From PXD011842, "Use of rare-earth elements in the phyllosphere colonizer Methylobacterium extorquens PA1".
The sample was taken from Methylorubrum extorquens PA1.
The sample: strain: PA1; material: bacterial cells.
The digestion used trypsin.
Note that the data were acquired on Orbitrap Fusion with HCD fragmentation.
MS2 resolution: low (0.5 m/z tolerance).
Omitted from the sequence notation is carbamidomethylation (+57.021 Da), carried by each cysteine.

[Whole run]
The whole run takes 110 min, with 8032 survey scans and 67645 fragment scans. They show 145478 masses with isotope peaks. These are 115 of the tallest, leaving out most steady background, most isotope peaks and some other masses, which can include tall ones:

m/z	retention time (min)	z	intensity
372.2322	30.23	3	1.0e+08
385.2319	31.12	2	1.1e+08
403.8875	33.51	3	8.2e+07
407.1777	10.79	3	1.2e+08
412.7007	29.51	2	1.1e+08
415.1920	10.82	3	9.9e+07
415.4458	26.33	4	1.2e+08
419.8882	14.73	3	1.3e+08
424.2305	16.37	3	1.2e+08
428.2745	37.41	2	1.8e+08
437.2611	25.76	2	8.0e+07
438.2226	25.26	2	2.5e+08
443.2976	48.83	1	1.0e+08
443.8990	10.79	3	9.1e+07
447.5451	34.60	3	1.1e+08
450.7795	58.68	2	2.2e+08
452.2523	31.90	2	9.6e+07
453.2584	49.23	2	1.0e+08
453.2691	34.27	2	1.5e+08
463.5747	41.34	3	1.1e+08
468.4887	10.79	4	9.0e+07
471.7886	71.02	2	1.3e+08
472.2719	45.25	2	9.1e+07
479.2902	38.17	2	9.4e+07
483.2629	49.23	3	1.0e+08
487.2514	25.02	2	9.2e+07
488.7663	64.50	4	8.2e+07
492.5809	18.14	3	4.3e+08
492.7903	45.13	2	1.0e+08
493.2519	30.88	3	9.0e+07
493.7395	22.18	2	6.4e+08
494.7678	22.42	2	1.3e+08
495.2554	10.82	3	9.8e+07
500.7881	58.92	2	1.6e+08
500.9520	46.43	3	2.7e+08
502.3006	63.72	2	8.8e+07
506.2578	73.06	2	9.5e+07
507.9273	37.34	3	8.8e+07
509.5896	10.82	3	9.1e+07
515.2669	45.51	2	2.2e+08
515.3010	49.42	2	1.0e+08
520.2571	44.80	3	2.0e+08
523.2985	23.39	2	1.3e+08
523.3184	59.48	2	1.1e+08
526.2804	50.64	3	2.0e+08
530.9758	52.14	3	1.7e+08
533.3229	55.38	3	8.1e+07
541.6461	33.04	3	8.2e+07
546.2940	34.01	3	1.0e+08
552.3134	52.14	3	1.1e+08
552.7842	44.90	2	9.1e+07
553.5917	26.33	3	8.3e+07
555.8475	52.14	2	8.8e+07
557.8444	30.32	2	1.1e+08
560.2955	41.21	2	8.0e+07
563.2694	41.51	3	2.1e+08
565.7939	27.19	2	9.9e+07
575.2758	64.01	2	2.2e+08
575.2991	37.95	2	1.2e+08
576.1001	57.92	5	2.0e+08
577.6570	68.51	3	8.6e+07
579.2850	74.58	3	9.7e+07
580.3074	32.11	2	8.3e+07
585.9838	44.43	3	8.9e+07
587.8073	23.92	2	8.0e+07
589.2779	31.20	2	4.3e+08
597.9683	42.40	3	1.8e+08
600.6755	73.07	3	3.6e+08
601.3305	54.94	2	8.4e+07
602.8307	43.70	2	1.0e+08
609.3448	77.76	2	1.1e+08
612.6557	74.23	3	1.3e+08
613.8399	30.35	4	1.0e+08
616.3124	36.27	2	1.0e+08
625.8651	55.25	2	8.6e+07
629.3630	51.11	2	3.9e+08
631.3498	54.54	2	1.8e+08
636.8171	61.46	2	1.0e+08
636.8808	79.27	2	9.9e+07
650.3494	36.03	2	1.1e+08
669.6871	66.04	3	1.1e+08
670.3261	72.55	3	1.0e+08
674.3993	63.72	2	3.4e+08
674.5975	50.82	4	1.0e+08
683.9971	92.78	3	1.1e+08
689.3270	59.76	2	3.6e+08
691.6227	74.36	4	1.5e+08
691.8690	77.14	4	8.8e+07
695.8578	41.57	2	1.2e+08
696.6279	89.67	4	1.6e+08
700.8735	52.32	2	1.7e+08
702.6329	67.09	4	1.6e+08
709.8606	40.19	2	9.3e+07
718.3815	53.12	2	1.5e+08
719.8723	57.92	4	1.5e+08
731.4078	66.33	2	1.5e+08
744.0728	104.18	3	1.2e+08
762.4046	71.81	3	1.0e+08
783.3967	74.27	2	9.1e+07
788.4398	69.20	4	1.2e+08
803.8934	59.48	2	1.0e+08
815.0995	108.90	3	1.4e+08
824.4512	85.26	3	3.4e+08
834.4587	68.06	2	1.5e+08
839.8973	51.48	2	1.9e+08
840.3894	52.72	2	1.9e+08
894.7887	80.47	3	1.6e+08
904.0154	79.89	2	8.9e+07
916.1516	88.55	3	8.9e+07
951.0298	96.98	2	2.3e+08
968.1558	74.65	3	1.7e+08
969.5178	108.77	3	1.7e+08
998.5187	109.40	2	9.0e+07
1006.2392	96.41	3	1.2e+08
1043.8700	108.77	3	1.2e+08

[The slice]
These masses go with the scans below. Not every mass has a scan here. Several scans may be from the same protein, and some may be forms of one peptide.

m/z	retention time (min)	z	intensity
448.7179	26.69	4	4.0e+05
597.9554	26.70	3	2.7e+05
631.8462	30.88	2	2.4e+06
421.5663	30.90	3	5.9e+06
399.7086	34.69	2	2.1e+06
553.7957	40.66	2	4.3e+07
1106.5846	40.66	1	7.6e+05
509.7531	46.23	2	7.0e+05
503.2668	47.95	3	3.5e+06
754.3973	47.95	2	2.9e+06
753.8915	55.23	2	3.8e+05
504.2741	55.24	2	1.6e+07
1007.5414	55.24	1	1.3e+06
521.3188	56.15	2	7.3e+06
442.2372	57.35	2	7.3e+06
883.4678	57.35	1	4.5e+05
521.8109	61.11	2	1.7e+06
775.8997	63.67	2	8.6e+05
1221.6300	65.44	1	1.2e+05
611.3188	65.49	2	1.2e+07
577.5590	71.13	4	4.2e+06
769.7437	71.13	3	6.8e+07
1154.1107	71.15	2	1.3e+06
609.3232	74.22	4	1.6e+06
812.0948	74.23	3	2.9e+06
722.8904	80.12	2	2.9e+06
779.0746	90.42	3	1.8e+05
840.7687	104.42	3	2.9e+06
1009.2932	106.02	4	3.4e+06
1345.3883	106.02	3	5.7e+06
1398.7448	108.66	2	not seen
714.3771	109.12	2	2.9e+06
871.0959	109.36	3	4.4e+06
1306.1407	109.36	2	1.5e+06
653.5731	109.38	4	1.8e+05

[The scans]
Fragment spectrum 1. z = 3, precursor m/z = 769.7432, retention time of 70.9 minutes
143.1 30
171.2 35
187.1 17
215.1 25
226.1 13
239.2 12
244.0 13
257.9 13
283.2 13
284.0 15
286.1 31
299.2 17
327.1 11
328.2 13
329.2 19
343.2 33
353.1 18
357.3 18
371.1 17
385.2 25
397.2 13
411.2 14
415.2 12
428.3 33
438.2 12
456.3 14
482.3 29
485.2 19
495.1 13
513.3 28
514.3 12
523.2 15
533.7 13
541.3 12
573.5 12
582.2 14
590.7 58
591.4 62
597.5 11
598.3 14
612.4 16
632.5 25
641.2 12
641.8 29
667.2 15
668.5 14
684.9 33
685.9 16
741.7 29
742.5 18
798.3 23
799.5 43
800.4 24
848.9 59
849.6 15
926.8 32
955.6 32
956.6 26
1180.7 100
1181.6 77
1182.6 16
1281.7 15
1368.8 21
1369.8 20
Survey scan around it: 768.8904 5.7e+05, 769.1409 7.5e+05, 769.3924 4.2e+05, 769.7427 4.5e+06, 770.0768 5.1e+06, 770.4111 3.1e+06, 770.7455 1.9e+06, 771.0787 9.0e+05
What each peak is: [(143.1, "a2"), (171.2, "b2"), (286.1, "b3"), (299.2, "y5^2+"), (328.2, "y3-NH3"), (343.2, "b4"), (428.3, "y12^3+ or a5"), (438.2, "b5-H2O"), (456.3, "b5"), (482.3, "y4"), (513.3, "b6"), (514.3, "b6 iso1"), (590.7, "y11^2+"), (597.5, "y5"), (612.4, "b7"), (632.5, "y12-H2O^2+"), (641.8, "y12^2+"), (684.9, "y13^2+"), (741.7, "y14^2+"), (798.3, "y15^2+"), (799.5, "y7"), (800.4, "y7 iso1"), (848.9, "y16^2+"), (926.8, "y18^2+"), (955.6, "y9"), (1180.7, "y11"), (1181.6, "y11 iso1"), (1281.7, "y12"), (1368.8, "y13"), (1369.8, "y13 iso1")]
Ranking:
  VADGLGVTIISTPQGVMADHVAR, 99%

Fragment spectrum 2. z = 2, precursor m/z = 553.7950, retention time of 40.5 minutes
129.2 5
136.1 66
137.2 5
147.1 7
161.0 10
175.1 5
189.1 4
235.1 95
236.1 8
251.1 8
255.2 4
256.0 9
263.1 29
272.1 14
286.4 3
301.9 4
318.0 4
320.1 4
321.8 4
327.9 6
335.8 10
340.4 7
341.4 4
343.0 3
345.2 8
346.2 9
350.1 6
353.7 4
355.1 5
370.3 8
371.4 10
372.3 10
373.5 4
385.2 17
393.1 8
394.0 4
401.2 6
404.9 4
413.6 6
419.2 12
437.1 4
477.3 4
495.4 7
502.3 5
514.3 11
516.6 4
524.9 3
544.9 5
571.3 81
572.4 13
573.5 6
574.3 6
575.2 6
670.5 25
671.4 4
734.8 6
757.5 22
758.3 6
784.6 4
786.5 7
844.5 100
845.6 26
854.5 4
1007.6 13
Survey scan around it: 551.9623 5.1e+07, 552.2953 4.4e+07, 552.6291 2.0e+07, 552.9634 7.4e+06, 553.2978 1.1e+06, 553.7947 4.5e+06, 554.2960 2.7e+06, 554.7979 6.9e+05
What each peak is: [(136.1, "imm(Y)"), (175.1, "y1"), (235.1, "a2"), (255.2, "y2-NH3"), (263.1, "b2"), (272.1, "y2"), (335.8, "y6^2+"), (350.1, "b3"), (370.3, "y7-H2O^2+"), (385.2, "y3"), (419.2, "b4-H2O"), (437.1, "b4"), (514.3, "y4"), (544.9, "p-H2O^2+"), (571.3, "y5"), (572.4, "y5 iso1"), (670.5, "y6"), (671.4, "y6 iso1"), (757.5, "y7"), (758.3, "y7 iso1"), (844.5, "y8"), (845.6, "y8 iso1"), (1007.6, "y9")]
Ranking:
  VYSSVGELPR, 99%

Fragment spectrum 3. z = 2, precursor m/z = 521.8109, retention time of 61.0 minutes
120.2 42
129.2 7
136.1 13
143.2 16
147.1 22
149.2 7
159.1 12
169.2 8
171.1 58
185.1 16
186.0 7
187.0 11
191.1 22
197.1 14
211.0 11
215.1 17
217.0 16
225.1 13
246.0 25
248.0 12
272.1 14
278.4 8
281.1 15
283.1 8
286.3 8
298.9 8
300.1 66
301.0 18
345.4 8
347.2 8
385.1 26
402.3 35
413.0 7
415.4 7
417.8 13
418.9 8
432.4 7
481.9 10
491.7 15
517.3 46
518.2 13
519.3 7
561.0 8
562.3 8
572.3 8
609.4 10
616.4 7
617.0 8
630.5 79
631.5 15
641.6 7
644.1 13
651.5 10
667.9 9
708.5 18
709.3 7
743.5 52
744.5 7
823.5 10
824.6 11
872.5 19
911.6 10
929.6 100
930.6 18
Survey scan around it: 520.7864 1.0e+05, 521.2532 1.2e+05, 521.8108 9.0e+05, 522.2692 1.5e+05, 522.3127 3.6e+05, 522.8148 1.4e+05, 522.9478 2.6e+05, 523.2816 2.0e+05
What each peak is: [(129.2, "y1-H2O"), (143.2, "a2"), (147.1, "y1"), (171.1, "b2"), (283.1, "b3-NH3"), (300.1, "b3"), (345.4, "y3"), (402.3, "y4"), (517.3, "y5"), (518.2, "y5 iso1"), (630.5, "y6"), (631.5, "y6 iso1"), (743.5, "y7"), (744.5, "y7 iso1"), (872.5, "y8"), (929.6, "y9"), (930.6, "y9 iso1")]
Ranking:
  IGEILN[Deamidated]GVVK, 99%

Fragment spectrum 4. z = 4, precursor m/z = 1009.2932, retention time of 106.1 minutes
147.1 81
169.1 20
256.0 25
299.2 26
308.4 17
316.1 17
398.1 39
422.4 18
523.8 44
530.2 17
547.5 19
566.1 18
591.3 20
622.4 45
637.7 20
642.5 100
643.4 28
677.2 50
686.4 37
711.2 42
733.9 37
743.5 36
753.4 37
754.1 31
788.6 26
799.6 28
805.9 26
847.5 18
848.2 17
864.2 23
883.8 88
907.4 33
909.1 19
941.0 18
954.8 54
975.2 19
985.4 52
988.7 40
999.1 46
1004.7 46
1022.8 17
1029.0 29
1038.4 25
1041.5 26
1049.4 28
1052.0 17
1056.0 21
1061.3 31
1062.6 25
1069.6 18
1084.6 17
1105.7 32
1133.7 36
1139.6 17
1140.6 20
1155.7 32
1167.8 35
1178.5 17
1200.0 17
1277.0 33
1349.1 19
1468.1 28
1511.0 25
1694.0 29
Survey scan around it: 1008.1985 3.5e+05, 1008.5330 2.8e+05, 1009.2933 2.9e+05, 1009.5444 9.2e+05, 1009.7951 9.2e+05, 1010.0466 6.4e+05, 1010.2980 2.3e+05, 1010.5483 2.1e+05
What each peak is: [(147.1, "y1"), (299.2, "b3"), (398.1, "b4"), (642.5, "y6"), (643.4, "y6 iso1"), (733.9, "b14^2+"), (883.8, "y8"), (954.8, "y9"), (988.7, "b18^2+"), (1167.8, "y11"), (1511.0, "y14-H2O")]
Ranking:
  VQAVVGELQGEKIDIIPWSEDQATFIVNALQPAEVVK, 90%

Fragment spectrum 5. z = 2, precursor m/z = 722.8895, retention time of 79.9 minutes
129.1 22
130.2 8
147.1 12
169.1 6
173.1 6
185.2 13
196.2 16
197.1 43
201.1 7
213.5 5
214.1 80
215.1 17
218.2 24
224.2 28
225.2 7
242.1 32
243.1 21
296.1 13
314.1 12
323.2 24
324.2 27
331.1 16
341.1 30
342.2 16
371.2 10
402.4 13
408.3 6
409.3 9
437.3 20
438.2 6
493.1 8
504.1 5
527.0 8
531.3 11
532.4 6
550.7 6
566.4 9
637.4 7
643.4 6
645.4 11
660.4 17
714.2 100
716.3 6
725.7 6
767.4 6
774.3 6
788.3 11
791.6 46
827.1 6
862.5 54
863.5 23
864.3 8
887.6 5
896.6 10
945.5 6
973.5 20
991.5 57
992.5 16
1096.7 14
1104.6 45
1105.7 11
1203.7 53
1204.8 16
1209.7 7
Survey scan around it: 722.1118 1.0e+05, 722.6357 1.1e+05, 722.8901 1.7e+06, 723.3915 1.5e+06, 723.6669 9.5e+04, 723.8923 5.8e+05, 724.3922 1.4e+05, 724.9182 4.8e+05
What each peak is: [(129.1, "y1-H2O"), (147.1, "y1"), (201.1, "y2-NH3"), (214.1, "a2"), (218.2, "y2"), (224.2, "b2-H2O"), (242.1, "b2"), (323.2, "b3-H2O"), (324.2, "b3-NH3"), (331.1, "y3 or y6^2+"), (341.1, "b3"), (402.4, "y4"), (437.3, "b4-NH3"), (438.2, "b4-NH3 iso1"), (531.3, "y5"), (566.4, "b5-NH3"), (637.4, "b6-NH3"), (643.4, "y6-NH3"), (660.4, "y6"), (714.2, "p-H2O^2+"), (767.4, "b7-H2O"), (791.6, "y7"), (862.5, "y8"), (863.5, "y8 iso1"), (973.5, "y9-H2O"), (991.5, "y9"), (992.5, "y9 iso1"), (1104.6, "y10"), (1105.7, "y10 iso1"), (1203.7, "y11"), (1204.8, "y11 iso1"), (1209.7, "b11-H2O")]
Ranking:
  QIVIEAMEEAIAK, 99%

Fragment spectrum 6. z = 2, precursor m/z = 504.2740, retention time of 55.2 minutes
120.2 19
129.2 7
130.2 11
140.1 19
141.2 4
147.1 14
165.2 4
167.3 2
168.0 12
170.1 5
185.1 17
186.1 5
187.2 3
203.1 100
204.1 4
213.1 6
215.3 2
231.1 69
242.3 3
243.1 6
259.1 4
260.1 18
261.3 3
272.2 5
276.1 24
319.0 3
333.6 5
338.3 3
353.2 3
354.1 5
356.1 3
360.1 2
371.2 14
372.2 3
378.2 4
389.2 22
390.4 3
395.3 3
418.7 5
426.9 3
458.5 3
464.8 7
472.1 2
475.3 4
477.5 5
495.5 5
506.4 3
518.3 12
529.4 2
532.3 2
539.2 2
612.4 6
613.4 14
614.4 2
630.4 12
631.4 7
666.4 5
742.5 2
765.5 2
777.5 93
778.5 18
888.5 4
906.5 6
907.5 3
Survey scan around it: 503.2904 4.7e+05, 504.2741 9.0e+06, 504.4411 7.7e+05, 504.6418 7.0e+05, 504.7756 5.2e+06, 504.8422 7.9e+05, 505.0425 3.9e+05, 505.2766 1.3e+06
What each peak is: [(120.2, "imm(F)"), (147.1, "y1"), (203.1, "a2"), (213.1, "b2-H2O"), (231.1, "b2"), (260.1, "y2"), (360.1, "b3-H2O"), (371.2, "y3-H2O"), (378.2, "b3"), (389.2, "y3"), (390.4, "y3 iso1"), (612.4, "y5-H2O"), (613.4, "y5-NH3"), (614.4, "y5-NH3 iso1"), (630.4, "y5"), (631.4, "y5 iso1"), (777.5, "y6"), (778.5, "y6 iso1"), (888.5, "y7-H2O"), (906.5, "y7"), (907.5, "y7 iso1")]
Ranking:
  TEFQIELK, 99%

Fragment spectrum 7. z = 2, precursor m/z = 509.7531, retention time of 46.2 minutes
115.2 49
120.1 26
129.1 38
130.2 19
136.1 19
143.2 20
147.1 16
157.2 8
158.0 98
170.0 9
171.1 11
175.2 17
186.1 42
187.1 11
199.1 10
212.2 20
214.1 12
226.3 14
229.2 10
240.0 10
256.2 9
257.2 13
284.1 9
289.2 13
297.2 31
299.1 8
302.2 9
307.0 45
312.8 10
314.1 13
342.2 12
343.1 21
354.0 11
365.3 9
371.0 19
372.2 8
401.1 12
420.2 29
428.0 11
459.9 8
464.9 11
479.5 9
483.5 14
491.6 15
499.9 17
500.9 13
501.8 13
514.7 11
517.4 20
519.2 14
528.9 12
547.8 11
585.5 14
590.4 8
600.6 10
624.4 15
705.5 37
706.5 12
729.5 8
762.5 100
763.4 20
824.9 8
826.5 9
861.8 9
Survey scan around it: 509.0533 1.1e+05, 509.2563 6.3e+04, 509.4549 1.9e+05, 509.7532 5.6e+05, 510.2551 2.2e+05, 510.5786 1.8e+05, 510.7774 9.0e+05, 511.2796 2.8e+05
What each peak is: [(129.1, "y1-H2O"), (147.1, "y1"), (158.0, "b1"), (229.2, "a2"), (240.0, "b2-NH3"), (257.2, "b2"), (307.0, "y2"), (314.1, "b3"), (354.0, "b4-NH3"), (371.0, "b4"), (420.2, "y3"), (519.2, "y4"), (705.5, "y6"), (706.5, "y6 iso1"), (762.5, "y7"), (763.4, "y7 iso1")]
Ranking:
  [Carbamyl]-NVGGEVLCK, 90%

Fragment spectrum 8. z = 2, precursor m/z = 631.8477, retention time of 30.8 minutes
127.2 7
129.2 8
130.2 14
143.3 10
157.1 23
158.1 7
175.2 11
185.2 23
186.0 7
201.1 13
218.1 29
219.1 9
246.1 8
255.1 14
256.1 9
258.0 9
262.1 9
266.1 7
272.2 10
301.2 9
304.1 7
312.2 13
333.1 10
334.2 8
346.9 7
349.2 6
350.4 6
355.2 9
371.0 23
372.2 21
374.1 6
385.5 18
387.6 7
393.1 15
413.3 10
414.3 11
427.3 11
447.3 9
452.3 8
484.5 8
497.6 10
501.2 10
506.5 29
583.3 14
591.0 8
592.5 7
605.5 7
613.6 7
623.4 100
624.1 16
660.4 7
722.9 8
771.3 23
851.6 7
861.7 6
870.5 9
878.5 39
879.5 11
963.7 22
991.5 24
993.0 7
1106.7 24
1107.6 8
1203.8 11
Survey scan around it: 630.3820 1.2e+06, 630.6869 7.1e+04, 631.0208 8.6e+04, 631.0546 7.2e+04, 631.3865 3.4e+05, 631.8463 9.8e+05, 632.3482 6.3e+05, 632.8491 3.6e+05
Relative to scan 2, the neutral mass is about 156.11 Da heavier. The peaks in common include that scan's y1, y2 and y3. Moved by the same mass: that scan's b3 to 506.5 (b4 here).
What each peak is: [(129.2, "a1"), (157.1, "y1-H2O"), (175.2, "y1"), (255.1, "y2-NH3"), (272.2, "y2"), (346.9, "b6^2+"), (385.5, "y3"), (506.5, "b4"), (878.5, "b8"), (879.5, "b8 iso1"), (991.5, "b9"), (1106.7, "y10"), (1107.6, "y10 iso1")]
Ranking:
  RVYSSVGELPR, 99%

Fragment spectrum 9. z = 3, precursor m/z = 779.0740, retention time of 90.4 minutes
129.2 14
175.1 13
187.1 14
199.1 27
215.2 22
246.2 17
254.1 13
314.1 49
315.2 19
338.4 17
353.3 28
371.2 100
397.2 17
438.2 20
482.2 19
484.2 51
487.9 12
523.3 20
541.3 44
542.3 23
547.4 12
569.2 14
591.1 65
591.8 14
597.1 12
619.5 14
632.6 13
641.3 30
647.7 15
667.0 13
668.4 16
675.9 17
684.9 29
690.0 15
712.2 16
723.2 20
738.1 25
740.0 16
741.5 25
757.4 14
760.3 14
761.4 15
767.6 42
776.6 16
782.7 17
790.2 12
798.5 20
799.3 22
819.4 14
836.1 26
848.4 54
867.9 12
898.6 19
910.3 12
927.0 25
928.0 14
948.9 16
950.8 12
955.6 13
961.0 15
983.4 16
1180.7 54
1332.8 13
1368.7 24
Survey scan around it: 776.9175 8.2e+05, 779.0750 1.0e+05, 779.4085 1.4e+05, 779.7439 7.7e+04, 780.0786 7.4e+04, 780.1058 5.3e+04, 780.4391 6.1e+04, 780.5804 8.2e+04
Against scan 1, the neutral mass is about 27.99 Da heavier. The peaks in common include that scan's y7, y9, y11, y11^2+, y12^2+, y13, y13^2+ and y16^2+. Shifted by that mass: that scan's b2 to 199.1, b3 to 314.1, b4 to 371.2, b5 to 484.2, b6 to 541.3.
What each peak is: [(175.1, "y1"), (199.1, "b2"), (246.2, "y2"), (314.1, "b3"), (371.2, "b4"), (482.2, "y4"), (484.2, "b5"), (523.3, "b6-H2O"), (541.3, "b6"), (591.1, "y11^2+"), (641.3, "y12^2+"), (668.4, "y6"), (684.9, "y13^2+"), (741.5, "y14^2+ or b8"), (799.3, "y7"), (848.4, "y16^2+"), (898.6, "y8"), (955.6, "y9"), (983.4, "y19^2+"), (1180.7, "y11"), (1368.7, "y13")]
Ranking:
  [Formyl]-VADGLGVTIISTPQGVMADHVAR, 90%

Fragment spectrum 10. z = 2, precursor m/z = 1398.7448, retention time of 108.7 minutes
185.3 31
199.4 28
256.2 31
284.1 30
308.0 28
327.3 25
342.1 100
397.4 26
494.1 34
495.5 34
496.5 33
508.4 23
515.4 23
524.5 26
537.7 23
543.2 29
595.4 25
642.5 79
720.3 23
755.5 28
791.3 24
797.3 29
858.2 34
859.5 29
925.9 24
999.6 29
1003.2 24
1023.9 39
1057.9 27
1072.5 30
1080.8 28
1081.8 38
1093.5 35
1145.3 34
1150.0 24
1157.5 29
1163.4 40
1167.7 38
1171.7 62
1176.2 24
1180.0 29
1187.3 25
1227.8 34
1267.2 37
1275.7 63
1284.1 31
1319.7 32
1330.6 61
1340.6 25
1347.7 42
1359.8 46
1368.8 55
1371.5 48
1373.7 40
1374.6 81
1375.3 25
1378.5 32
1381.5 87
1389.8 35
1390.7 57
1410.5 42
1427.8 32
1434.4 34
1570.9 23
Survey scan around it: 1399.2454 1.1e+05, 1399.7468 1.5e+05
What each peak is: [(327.3, "y3-H2O"), (342.1, "b3"), (524.5, "a5"), (642.5, "y6"), (720.3, "b6-H2O"), (797.3, "a7"), (1167.7, "y11"), (1171.7, "y21^2+"), (1389.8, "p-H2O^2+"), (1427.8, "y13")]
Ranking:
  IDIIPWSEDQATFIVNALQPAEVVK, 60%

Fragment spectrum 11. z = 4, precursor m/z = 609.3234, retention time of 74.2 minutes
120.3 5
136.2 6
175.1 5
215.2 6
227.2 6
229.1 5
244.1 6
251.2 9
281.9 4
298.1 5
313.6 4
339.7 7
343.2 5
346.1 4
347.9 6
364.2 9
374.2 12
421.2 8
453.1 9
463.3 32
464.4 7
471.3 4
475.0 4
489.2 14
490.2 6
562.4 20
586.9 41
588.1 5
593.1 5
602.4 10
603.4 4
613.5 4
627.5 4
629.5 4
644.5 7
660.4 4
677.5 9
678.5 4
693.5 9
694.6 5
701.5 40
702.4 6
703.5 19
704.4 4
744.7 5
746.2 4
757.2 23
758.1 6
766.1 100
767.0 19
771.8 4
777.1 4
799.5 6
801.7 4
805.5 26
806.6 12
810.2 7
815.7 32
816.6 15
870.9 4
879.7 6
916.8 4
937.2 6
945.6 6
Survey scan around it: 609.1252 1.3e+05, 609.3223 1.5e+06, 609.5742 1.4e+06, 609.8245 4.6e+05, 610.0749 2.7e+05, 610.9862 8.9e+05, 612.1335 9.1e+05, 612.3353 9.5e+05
What each peak is: [(175.1, "y1"), (251.2, "b2"), (364.2, "b3"), (374.2, "y3"), (453.1, "b8^2+"), (463.3, "b4"), (464.4, "b4 iso1"), (471.3, "y4-H2O"), (489.2, "y4"), (490.2, "y4 iso1"), (562.4, "b5"), (586.9, "y10^2+ or y15^3+"), (602.4, "y5"), (603.4, "y5 iso1"), (644.5, "y11^2+"), (677.5, "b6"), (678.5, "b6 iso1"), (701.5, "y12^2+"), (703.5, "y6"), (704.4, "y6 iso1"), (757.2, "y13-H2O^2+"), (766.1, "y13^2+"), (799.5, "y7-NH3"), (805.5, "b7"), (806.6, "b7 iso1"), (810.2, "b14^2+"), (815.7, "y14^2+"), (879.7, "y15^2+"), (937.2, "y16^2+"), (945.6, "y8")]
Ranking:
  HLLVVDQVENDAREITLDQAR, 99%

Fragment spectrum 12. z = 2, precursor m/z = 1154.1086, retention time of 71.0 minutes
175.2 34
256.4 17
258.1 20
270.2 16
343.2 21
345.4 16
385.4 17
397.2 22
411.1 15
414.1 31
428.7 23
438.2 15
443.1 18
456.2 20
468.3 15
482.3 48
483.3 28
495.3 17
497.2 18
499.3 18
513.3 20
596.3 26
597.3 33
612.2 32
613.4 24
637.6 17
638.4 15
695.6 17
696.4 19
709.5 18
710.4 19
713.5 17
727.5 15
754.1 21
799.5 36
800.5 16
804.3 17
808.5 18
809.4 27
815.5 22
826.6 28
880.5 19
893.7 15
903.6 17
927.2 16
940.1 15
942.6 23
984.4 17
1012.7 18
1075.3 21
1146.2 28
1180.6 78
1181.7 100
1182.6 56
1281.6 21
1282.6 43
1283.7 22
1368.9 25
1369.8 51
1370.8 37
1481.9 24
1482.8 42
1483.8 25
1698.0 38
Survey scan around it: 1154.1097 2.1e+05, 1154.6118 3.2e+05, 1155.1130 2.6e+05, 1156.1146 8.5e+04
The same neutral mass as scan 1, in a different charge state and at about the same time. The peaks in common include scan 1's b6, b7, y4, y5, y7, y11, y12 and y13.
What each peak is: [(175.2, "y1"), (258.1, "a3"), (343.2, "b4"), (345.4, "y3"), (438.2, "b5-H2O"), (456.2, "b5"), (482.3, "y4"), (495.3, "b6-H2O"), (513.3, "b6"), (597.3, "y5"), (612.2, "b7"), (695.6, "b8-H2O"), (713.5, "b8"), (799.5, "y7"), (800.5, "y7 iso1"), (808.5, "b9-H2O"), (826.6, "b9"), (880.5, "y8-H2O"), (1180.6, "y11"), (1281.6, "y12"), (1368.9, "y13"), (1481.9, "y14")]
Ranking:
  VADGLGVTIISTPQGVMADHVAR, 99%

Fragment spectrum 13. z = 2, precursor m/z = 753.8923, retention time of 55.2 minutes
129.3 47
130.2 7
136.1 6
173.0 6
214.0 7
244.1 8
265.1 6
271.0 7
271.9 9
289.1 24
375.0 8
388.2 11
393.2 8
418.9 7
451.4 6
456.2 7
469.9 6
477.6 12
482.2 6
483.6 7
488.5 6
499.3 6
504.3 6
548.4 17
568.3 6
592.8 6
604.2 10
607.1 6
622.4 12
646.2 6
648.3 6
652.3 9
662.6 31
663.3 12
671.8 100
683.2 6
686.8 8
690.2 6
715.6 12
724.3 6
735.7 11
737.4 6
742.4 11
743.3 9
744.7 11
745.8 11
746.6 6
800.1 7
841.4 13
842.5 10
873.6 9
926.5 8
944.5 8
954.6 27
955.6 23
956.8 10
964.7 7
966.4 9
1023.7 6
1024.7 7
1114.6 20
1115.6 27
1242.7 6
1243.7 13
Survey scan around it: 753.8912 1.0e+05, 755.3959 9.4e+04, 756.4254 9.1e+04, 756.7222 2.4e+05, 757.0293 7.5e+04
What each peak is: [(265.1, "y2"), (393.2, "y3"), (482.2, "b4-NH3"), (499.3, "b4"), (648.3, "y5-H2O"), (662.6, "b12-H2O^2+"), (671.8, "b12^2+"), (724.3, "b7-H2O"), (742.4, "b7"), (744.7, "p-H2O^2+"), (841.4, "b8"), (926.5, "a9"), (954.6, "b9"), (1114.6, "b10"), (1242.7, "b11")]
Ranking:
  ERNVGGEVLCKVF, 95%

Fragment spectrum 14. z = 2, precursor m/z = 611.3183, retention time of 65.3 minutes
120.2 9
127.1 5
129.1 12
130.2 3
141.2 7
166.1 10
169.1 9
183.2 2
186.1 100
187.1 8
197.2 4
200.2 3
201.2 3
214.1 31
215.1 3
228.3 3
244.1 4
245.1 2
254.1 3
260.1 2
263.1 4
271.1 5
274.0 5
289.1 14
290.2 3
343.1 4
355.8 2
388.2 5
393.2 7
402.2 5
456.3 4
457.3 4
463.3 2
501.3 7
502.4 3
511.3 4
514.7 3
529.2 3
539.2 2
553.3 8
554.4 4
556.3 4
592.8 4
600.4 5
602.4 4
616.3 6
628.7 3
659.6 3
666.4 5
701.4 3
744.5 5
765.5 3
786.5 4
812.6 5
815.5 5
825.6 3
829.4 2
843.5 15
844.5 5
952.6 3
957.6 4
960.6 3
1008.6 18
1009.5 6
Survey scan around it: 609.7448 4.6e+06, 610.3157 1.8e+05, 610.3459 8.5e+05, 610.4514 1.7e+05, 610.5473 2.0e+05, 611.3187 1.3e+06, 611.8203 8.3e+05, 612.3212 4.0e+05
Relative to scan 13, this peptide measures about 285.15 Da lighter. The peaks in common include that scan's y3. Moved by the same mass: scan 13's b4 to 214.1 (b2 here), b8 to 556.3 (b6 here), b10 to 829.4 (b8 here), b11 to 957.6 (b9 here).
What each peak is: [(120.2, "imm(F)"), (166.1, "y1"), (186.1, "a2"), (197.2, "b2-NH3"), (214.1, "b2"), (254.1, "b3-NH3"), (271.1, "b3"), (393.2, "y3"), (539.2, "b6-NH3"), (553.3, "y4"), (556.3, "b6"), (666.4, "y5"), (765.5, "y6"), (829.4, "b8"), (957.6, "b9"), (1008.6, "y9"), (1009.5, "y9 iso1")]
Ranking:
  NVGGEVLCKVF, 99%

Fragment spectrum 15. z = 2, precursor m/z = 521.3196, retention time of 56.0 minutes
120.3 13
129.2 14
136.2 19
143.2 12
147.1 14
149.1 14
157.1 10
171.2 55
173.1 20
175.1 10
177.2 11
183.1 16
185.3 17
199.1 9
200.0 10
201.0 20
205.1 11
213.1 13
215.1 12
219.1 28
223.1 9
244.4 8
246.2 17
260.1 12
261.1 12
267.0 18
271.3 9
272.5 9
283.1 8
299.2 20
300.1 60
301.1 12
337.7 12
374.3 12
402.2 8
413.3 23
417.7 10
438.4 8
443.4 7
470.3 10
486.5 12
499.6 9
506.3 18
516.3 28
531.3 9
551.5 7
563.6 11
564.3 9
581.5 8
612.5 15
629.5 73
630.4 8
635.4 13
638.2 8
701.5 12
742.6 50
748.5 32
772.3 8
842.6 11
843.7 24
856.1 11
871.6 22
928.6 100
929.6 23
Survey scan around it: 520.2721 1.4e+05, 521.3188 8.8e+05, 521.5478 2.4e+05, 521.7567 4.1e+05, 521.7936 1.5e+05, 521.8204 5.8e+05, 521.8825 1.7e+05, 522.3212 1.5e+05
Compared with scan 3, the neutral mass is about 0.98 Da lighter. Shared peaks include scan 3's b2, b3, y1 and y4.
What each peak is: [(143.2, "a2"), (147.1, "y1"), (171.2, "b2"), (246.2, "y2"), (300.1, "b3"), (402.2, "y4"), (413.3, "b4"), (516.3, "y5"), (629.5, "y6"), (630.4, "y6 iso1"), (742.6, "y7"), (871.6, "y8"), (928.6, "y9"), (929.6, "y9 iso1")]
Ranking:
  IGEILNGVVK, 99%

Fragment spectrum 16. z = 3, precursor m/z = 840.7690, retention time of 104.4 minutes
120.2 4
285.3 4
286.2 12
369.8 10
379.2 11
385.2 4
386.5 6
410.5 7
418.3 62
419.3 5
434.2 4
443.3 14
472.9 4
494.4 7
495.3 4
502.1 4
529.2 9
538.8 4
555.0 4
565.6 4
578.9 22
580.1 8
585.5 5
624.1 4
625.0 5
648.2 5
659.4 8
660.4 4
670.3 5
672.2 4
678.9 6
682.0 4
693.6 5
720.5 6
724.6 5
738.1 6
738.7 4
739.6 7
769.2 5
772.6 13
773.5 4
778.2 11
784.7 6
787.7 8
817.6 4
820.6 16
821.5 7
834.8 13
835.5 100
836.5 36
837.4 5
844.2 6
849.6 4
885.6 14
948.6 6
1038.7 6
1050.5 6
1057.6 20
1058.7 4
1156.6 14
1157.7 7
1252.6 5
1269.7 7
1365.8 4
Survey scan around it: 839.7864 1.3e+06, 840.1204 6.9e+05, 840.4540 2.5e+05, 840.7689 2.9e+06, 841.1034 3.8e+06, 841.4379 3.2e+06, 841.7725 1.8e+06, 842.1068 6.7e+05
What each peak is: [(120.2, "imm(F)"), (369.8, "y6^2+"), (379.2, "y3"), (418.3, "y7^2+"), (434.2, "b3"), (443.3, "b8^2+"), (494.4, "y4"), (529.2, "b10^2+"), (578.9, "b11^2+"), (659.4, "b6"), (660.4, "b6 iso1"), (678.9, "b13^2+"), (772.6, "b7"), (773.5, "b7 iso1"), (778.2, "b15-H2O^2+"), (835.5, "y7"), (836.5, "y7 iso1"), (885.6, "b8"), (948.6, "y8"), (1057.6, "b10"), (1058.7, "b10 iso1"), (1156.6, "b11"), (1157.7, "b11 iso1"), (1269.7, "b12")]
Ranking:
  RYNPGALIGDVISDTLPPFDFGR, 99%

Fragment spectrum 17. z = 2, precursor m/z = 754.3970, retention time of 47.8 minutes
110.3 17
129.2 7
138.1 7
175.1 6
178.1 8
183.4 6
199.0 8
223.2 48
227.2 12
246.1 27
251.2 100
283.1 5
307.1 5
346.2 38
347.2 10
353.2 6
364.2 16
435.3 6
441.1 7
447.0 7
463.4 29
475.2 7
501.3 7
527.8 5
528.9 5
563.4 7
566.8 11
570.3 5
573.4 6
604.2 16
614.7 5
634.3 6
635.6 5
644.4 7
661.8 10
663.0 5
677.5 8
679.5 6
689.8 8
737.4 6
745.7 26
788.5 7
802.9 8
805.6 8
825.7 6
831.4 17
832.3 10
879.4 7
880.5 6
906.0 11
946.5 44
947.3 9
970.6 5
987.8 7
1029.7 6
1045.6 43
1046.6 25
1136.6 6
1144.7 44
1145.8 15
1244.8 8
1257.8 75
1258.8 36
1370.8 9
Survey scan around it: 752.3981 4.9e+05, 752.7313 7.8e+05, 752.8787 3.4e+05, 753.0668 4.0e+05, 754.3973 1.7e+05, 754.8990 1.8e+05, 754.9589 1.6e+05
Against scan 11, this peptide measures about 926.49 Da lighter. The peaks in common include that scan's b2, b3, b4, b6, b7 and y1.
What each peak is: [(175.1, "y1"), (223.2, "a2"), (246.1, "y2"), (251.2, "b2"), (346.2, "b3-H2O"), (364.2, "b3"), (435.3, "a4"), (463.4, "b4"), (475.2, "y4"), (604.2, "y5"), (677.5, "b6"), (745.7, "p-H2O^2+"), (788.5, "b7-NH3"), (805.6, "b7"), (831.4, "y7"), (832.3, "y7 iso1"), (946.5, "y8"), (947.3, "y8 iso1"), (1045.6, "y9"), (1046.6, "y9 iso1"), (1144.7, "y10"), (1145.8, "y10 iso1"), (1244.8, "b11-H2O"), (1257.8, "y11"), (1258.8, "y11 iso1"), (1370.8, "y12")]
Ranking:
  HLLVVDQVENDAR, 99%

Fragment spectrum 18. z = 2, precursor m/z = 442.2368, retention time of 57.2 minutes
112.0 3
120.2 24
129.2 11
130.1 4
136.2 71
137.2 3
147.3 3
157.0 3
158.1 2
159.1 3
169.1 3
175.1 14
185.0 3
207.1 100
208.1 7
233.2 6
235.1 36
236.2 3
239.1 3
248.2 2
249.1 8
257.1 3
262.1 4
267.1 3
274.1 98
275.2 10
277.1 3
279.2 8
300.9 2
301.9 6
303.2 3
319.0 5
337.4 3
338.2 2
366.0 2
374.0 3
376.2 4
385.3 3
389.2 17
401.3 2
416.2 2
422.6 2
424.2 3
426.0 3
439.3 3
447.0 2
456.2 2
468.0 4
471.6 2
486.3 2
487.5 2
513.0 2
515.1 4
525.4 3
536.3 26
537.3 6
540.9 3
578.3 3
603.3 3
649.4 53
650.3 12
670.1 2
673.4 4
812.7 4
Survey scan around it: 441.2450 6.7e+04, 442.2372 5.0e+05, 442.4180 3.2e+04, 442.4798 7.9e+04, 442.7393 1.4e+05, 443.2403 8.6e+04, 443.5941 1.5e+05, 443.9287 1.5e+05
What each peak is: [(120.2, "imm(F)"), (136.2, "imm(Y)"), (175.1, "y1"), (207.1, "a2"), (235.1, "b2"), (257.1, "y2-NH3"), (274.1, "y2"), (389.2, "y3"), (536.3, "y4"), (537.3, "y4 iso1"), (649.4, "y5"), (650.3, "y5 iso1")]
Ranking:
  AYLFDVR, 99%

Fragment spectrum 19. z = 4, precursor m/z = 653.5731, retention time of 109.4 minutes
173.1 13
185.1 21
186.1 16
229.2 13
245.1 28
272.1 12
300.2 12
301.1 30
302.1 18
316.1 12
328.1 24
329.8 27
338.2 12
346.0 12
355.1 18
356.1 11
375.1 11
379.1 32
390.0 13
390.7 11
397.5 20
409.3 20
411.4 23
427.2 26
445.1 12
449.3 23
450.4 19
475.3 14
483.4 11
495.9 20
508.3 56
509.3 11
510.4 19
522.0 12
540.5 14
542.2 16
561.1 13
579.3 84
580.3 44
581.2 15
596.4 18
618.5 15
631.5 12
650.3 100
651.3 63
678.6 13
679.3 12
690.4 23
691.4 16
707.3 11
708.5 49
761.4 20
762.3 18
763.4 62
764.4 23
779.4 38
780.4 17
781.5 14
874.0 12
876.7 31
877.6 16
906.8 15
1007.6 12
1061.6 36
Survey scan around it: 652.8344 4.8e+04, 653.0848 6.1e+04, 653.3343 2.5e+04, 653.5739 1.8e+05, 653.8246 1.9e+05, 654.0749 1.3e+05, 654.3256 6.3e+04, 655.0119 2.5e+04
What each peak is: [(379.1, "y3"), (508.3, "y4"), (509.3, "y4 iso1"), (579.3, "y5 or b5"), (631.5, "y12^2+"), (650.3, "y6"), (708.5, "b6"), (763.4, "y7"), (764.4, "y7 iso1"), (779.4, "b7"), (780.4, "b7 iso1"), (876.7, "y8"), (877.6, "y8 iso1"), (1007.6, "b9"), (1061.6, "y10")]
Ranking:
  TQAFMEALDVDETVGQLLAAEGFR, 98%

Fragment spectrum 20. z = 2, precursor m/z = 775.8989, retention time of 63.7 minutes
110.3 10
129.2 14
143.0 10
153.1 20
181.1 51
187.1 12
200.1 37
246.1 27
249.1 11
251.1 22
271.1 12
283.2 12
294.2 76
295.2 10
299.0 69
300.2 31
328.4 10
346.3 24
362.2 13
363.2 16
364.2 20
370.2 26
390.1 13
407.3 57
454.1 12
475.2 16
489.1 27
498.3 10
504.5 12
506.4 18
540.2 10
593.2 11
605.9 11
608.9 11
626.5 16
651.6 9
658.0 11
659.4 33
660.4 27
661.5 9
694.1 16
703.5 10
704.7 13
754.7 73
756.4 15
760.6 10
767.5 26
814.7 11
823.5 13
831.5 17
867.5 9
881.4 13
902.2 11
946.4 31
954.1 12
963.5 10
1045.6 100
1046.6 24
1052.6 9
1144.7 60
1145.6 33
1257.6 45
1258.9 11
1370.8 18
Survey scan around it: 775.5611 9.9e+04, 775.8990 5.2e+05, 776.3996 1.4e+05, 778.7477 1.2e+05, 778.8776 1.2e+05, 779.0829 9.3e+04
Compared with scan 17, this peptide measures about 43.00 Da heavier. The peaks in common include that scan's y2, y4, y7, y8, y9, y10, y11 and y12. Shifted by that mass: scan 17's b2 to 294.2, b3 to 407.3, b4 to 506.4.
What each peak is: [(153.1, "a1"), (181.1, "b1"), (246.1, "y2"), (294.2, "b2"), (407.3, "b3"), (475.2, "y4"), (506.4, "b4"), (703.5, "y6"), (831.5, "y7"), (946.4, "y8"), (1045.6, "y9"), (1046.6, "y9 iso1"), (1144.7, "y10"), (1145.6, "y10 iso1"), (1257.6, "y11"), (1370.8, "y12")]
Ranking:
  [Carbamyl]-HLLVVDQVENDAR, 90%

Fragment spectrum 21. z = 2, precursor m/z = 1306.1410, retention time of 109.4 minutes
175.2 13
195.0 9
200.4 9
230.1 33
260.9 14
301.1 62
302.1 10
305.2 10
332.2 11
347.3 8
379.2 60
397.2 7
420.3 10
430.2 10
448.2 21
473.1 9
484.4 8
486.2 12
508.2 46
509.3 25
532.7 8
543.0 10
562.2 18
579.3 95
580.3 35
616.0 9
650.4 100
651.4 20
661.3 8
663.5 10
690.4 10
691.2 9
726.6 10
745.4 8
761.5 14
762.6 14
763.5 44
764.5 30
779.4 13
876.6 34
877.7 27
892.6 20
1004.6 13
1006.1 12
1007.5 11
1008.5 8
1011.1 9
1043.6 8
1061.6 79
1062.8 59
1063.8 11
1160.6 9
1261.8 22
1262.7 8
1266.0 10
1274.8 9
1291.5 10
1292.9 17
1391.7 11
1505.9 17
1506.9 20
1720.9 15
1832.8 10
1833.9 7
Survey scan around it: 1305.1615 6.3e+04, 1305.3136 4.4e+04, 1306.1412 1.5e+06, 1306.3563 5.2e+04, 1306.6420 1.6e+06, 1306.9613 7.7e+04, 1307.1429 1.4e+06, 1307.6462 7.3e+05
The same neutral mass as scan 19, in a different charge state and at about the same time. Recurring here: that scan's b7, b9, y3, y4, y6, y7, y8 and y10.
What each peak is: [(175.2, "y1"), (230.1, "b2"), (301.1, "b3"), (305.2, "y2-NH3"), (379.2, "y3"), (420.3, "a4"), (430.2, "b4-H2O"), (448.2, "b4"), (508.2, "y4"), (562.2, "b5-NH3"), (579.3, "y5 or b5"), (650.4, "y6"), (651.4, "y6 iso1"), (690.4, "b6-H2O"), (745.4, "y7-H2O"), (763.5, "y7"), (779.4, "b7"), (876.6, "y8"), (892.6, "b8"), (1004.6, "y9"), (1007.5, "b9"), (1008.5, "b9 iso1"), (1043.6, "y10-H2O"), (1061.6, "y10"), (1062.8, "y10 iso1"), (1160.6, "y11"), (1261.8, "y12"), (1262.7, "y12 iso1"), (1505.9, "y14"), (1832.8, "y17"), (1833.9, "y17 iso1")]
Ranking:
  TQAFMEALDVDETVGQLLAAEGFR, 99%

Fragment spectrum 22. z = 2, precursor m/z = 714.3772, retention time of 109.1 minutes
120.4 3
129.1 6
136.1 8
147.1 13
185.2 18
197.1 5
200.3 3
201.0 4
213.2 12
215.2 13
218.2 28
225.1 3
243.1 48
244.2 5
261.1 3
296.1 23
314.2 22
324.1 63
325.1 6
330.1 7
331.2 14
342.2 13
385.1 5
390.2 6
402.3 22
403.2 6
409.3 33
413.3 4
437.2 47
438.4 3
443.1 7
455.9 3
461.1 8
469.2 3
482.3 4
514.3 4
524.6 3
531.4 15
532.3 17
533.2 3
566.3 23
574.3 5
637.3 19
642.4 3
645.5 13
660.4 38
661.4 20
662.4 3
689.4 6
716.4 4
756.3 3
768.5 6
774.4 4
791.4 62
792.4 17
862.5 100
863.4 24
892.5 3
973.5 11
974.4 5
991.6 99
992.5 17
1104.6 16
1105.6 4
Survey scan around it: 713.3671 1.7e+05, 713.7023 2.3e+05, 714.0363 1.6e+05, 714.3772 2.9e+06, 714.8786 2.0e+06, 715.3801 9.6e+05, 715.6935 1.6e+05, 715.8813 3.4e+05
Compared with scan 5, this peptide measures about 17.02 Da lighter. Recurring here: that scan's y2, y4, y5, y6, y7, y8, y9 and y10. Moved by the same mass: that scan's b2 to 225.1, b3 to 324.1.
What each peak is: [(129.1, "y1-H2O"), (147.1, "y1"), (197.1, "a2"), (201.0, "y2-NH3"), (218.2, "y2"), (225.1, "b2"), (296.1, "a3"), (314.2, "y3-NH3"), (324.1, "b3"), (331.2, "y3"), (402.3, "y4"), (403.2, "y4 iso1"), (409.3, "a4"), (437.2, "b4"), (438.4, "b4 iso1"), (514.3, "y5-NH3"), (531.4, "y5"), (566.3, "b5"), (637.3, "b6"), (642.4, "y6-H2O"), (660.4, "y6"), (661.4, "y6 iso1"), (768.5, "b7"), (774.4, "y7-NH3"), (791.4, "y7"), (792.4, "y7 iso1"), (862.5, "y8"), (863.4, "y8 iso1"), (973.5, "y9-H2O"), (991.6, "y9"), (992.5, "y9 iso1"), (1104.6, "y10"), (1105.6, "y10 iso1")]
Ranking:
  [Gln->pyro-Glu]-QIVIEAMEEAIAK, 99%

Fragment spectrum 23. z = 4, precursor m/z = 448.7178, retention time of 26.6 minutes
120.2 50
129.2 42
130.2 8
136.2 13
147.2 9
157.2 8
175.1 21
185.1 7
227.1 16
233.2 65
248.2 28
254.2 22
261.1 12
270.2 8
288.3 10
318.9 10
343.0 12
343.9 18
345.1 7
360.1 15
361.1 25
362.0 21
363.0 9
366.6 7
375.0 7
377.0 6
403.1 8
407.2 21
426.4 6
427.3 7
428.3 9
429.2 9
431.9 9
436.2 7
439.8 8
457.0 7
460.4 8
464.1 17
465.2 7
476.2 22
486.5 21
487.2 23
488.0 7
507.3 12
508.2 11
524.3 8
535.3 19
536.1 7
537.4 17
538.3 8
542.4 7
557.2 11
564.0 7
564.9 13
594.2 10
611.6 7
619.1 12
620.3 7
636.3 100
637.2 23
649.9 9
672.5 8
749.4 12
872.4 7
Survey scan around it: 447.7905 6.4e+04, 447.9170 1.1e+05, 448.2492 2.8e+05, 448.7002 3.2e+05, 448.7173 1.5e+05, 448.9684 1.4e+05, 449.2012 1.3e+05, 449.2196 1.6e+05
What each peak is: [(129.2, "y1-H2O"), (136.2, "imm(Y)"), (147.2, "y1"), (227.1, "b2-NH3"), (248.2, "y2"), (377.0, "y10^3+"), (407.2, "b3"), (431.9, "b8-H2O^2+"), (436.2, "a4"), (464.1, "b4"), (465.2, "b4 iso1"), (476.2, "y4"), (507.3, "a5"), (535.3, "b5"), (564.9, "y10^2+"), (594.2, "b11^2+"), (636.3, "a6"), (649.9, "b12-H2O^2+")]
Ranking:
  SRYGAETDVHAEIDTK, 99%

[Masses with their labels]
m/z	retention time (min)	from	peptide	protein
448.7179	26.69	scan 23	SRYGAETDVHAEIDTK	nusA
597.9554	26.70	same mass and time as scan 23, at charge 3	SRYGAETDVHAEIDTK	nusA
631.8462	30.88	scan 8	RVYSSVGELPR	rpsH
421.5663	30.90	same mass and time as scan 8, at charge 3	RVYSSVGELPR	rpsH
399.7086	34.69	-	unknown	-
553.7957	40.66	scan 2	VYSSVGELPR	rpsH
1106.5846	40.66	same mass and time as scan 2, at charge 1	VYSSVGELPR	rpsH
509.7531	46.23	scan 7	[Carbamyl]-NVGGEVLCK	rpsH
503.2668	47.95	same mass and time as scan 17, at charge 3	HLLVVDQVENDAR	nusA
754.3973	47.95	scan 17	HLLVVDQVENDAR	nusA
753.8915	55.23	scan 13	ERNVGGEVLCKVF	rpsH
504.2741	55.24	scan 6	TEFQIELK	rpsH
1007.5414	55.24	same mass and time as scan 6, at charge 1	TEFQIELK	rpsH
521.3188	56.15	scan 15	IGEILNGVVK	nusA
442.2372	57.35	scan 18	AYLFDVR	nusA
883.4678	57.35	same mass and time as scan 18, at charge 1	AYLFDVR	nusA
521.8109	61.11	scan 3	IGEILN[Deamidated]GVVK	nusA
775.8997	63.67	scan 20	[Carbamyl]-HLLVVDQVENDAR	nusA
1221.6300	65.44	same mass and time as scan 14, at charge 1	NVGGEVLCKVF	rpsH
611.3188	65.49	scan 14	NVGGEVLCKVF	rpsH
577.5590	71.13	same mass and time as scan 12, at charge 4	VADGLGVTIISTPQGVMADHVAR	rpsH
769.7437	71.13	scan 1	VADGLGVTIISTPQGVMADHVAR	rpsH
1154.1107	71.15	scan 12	VADGLGVTIISTPQGVMADHVAR	rpsH
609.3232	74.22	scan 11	HLLVVDQVENDAREITLDQAR	nusA
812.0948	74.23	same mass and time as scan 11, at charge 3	HLLVVDQVENDAREITLDQAR	nusA
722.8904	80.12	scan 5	QIVIEAMEEAIAK	nusA
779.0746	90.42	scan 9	[Formyl]-VADGLGVTIISTPQGVMADHVAR	rpsH
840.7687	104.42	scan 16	RYNPGALIGDVISDTLPPFDFGR	nusA
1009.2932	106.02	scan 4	VQAVVGELQGEKIDIIPWSEDQATFIVNALQPAEVVK	nusA
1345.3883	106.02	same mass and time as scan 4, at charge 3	VQAVVGELQGEKIDIIPWSEDQATFIVNALQPAEVVK	nusA
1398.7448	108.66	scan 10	IDIIPWSEDQATFIVNALQPAEVVK (uncertain)	nusA, if the peptide is right
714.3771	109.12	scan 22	[Gln->pyro-Glu]-QIVIEAMEEAIAK	nusA
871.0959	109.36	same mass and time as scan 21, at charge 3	TQAFMEALDVDETVGQLLAAEGFR	nusA
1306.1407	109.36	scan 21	TQAFMEALDVDETVGQLLAAEGFR	nusA
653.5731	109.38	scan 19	TQAFMEALDVDETVGQLLAAEGFR	nusA

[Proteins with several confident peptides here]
- Scans 1, 2, 6, 7, 8, 9, 12, 13 and 14: 7 peptides of Small ribosomal subunit protein uS8 (rpsH, A0A1S1PAI5, Methylorubrum extorquens). These scans cover residues 58-65 and 85-131 of its 131 residues.
- Scans 3, 4, 5, 11, 15, 16, 17, 18, 19, 20, 21, 22 and 23: 9 peptides of Transcription termination/antitermination protein NusA (nusA, A0A2N9AQV6, Methylorubrum extorquens). These scans cover residues 27-39, 43-58, 67-110, 140-149, 186-192, 264-300 and 361-384 of its 545 residues. Scan 10 may belong here too.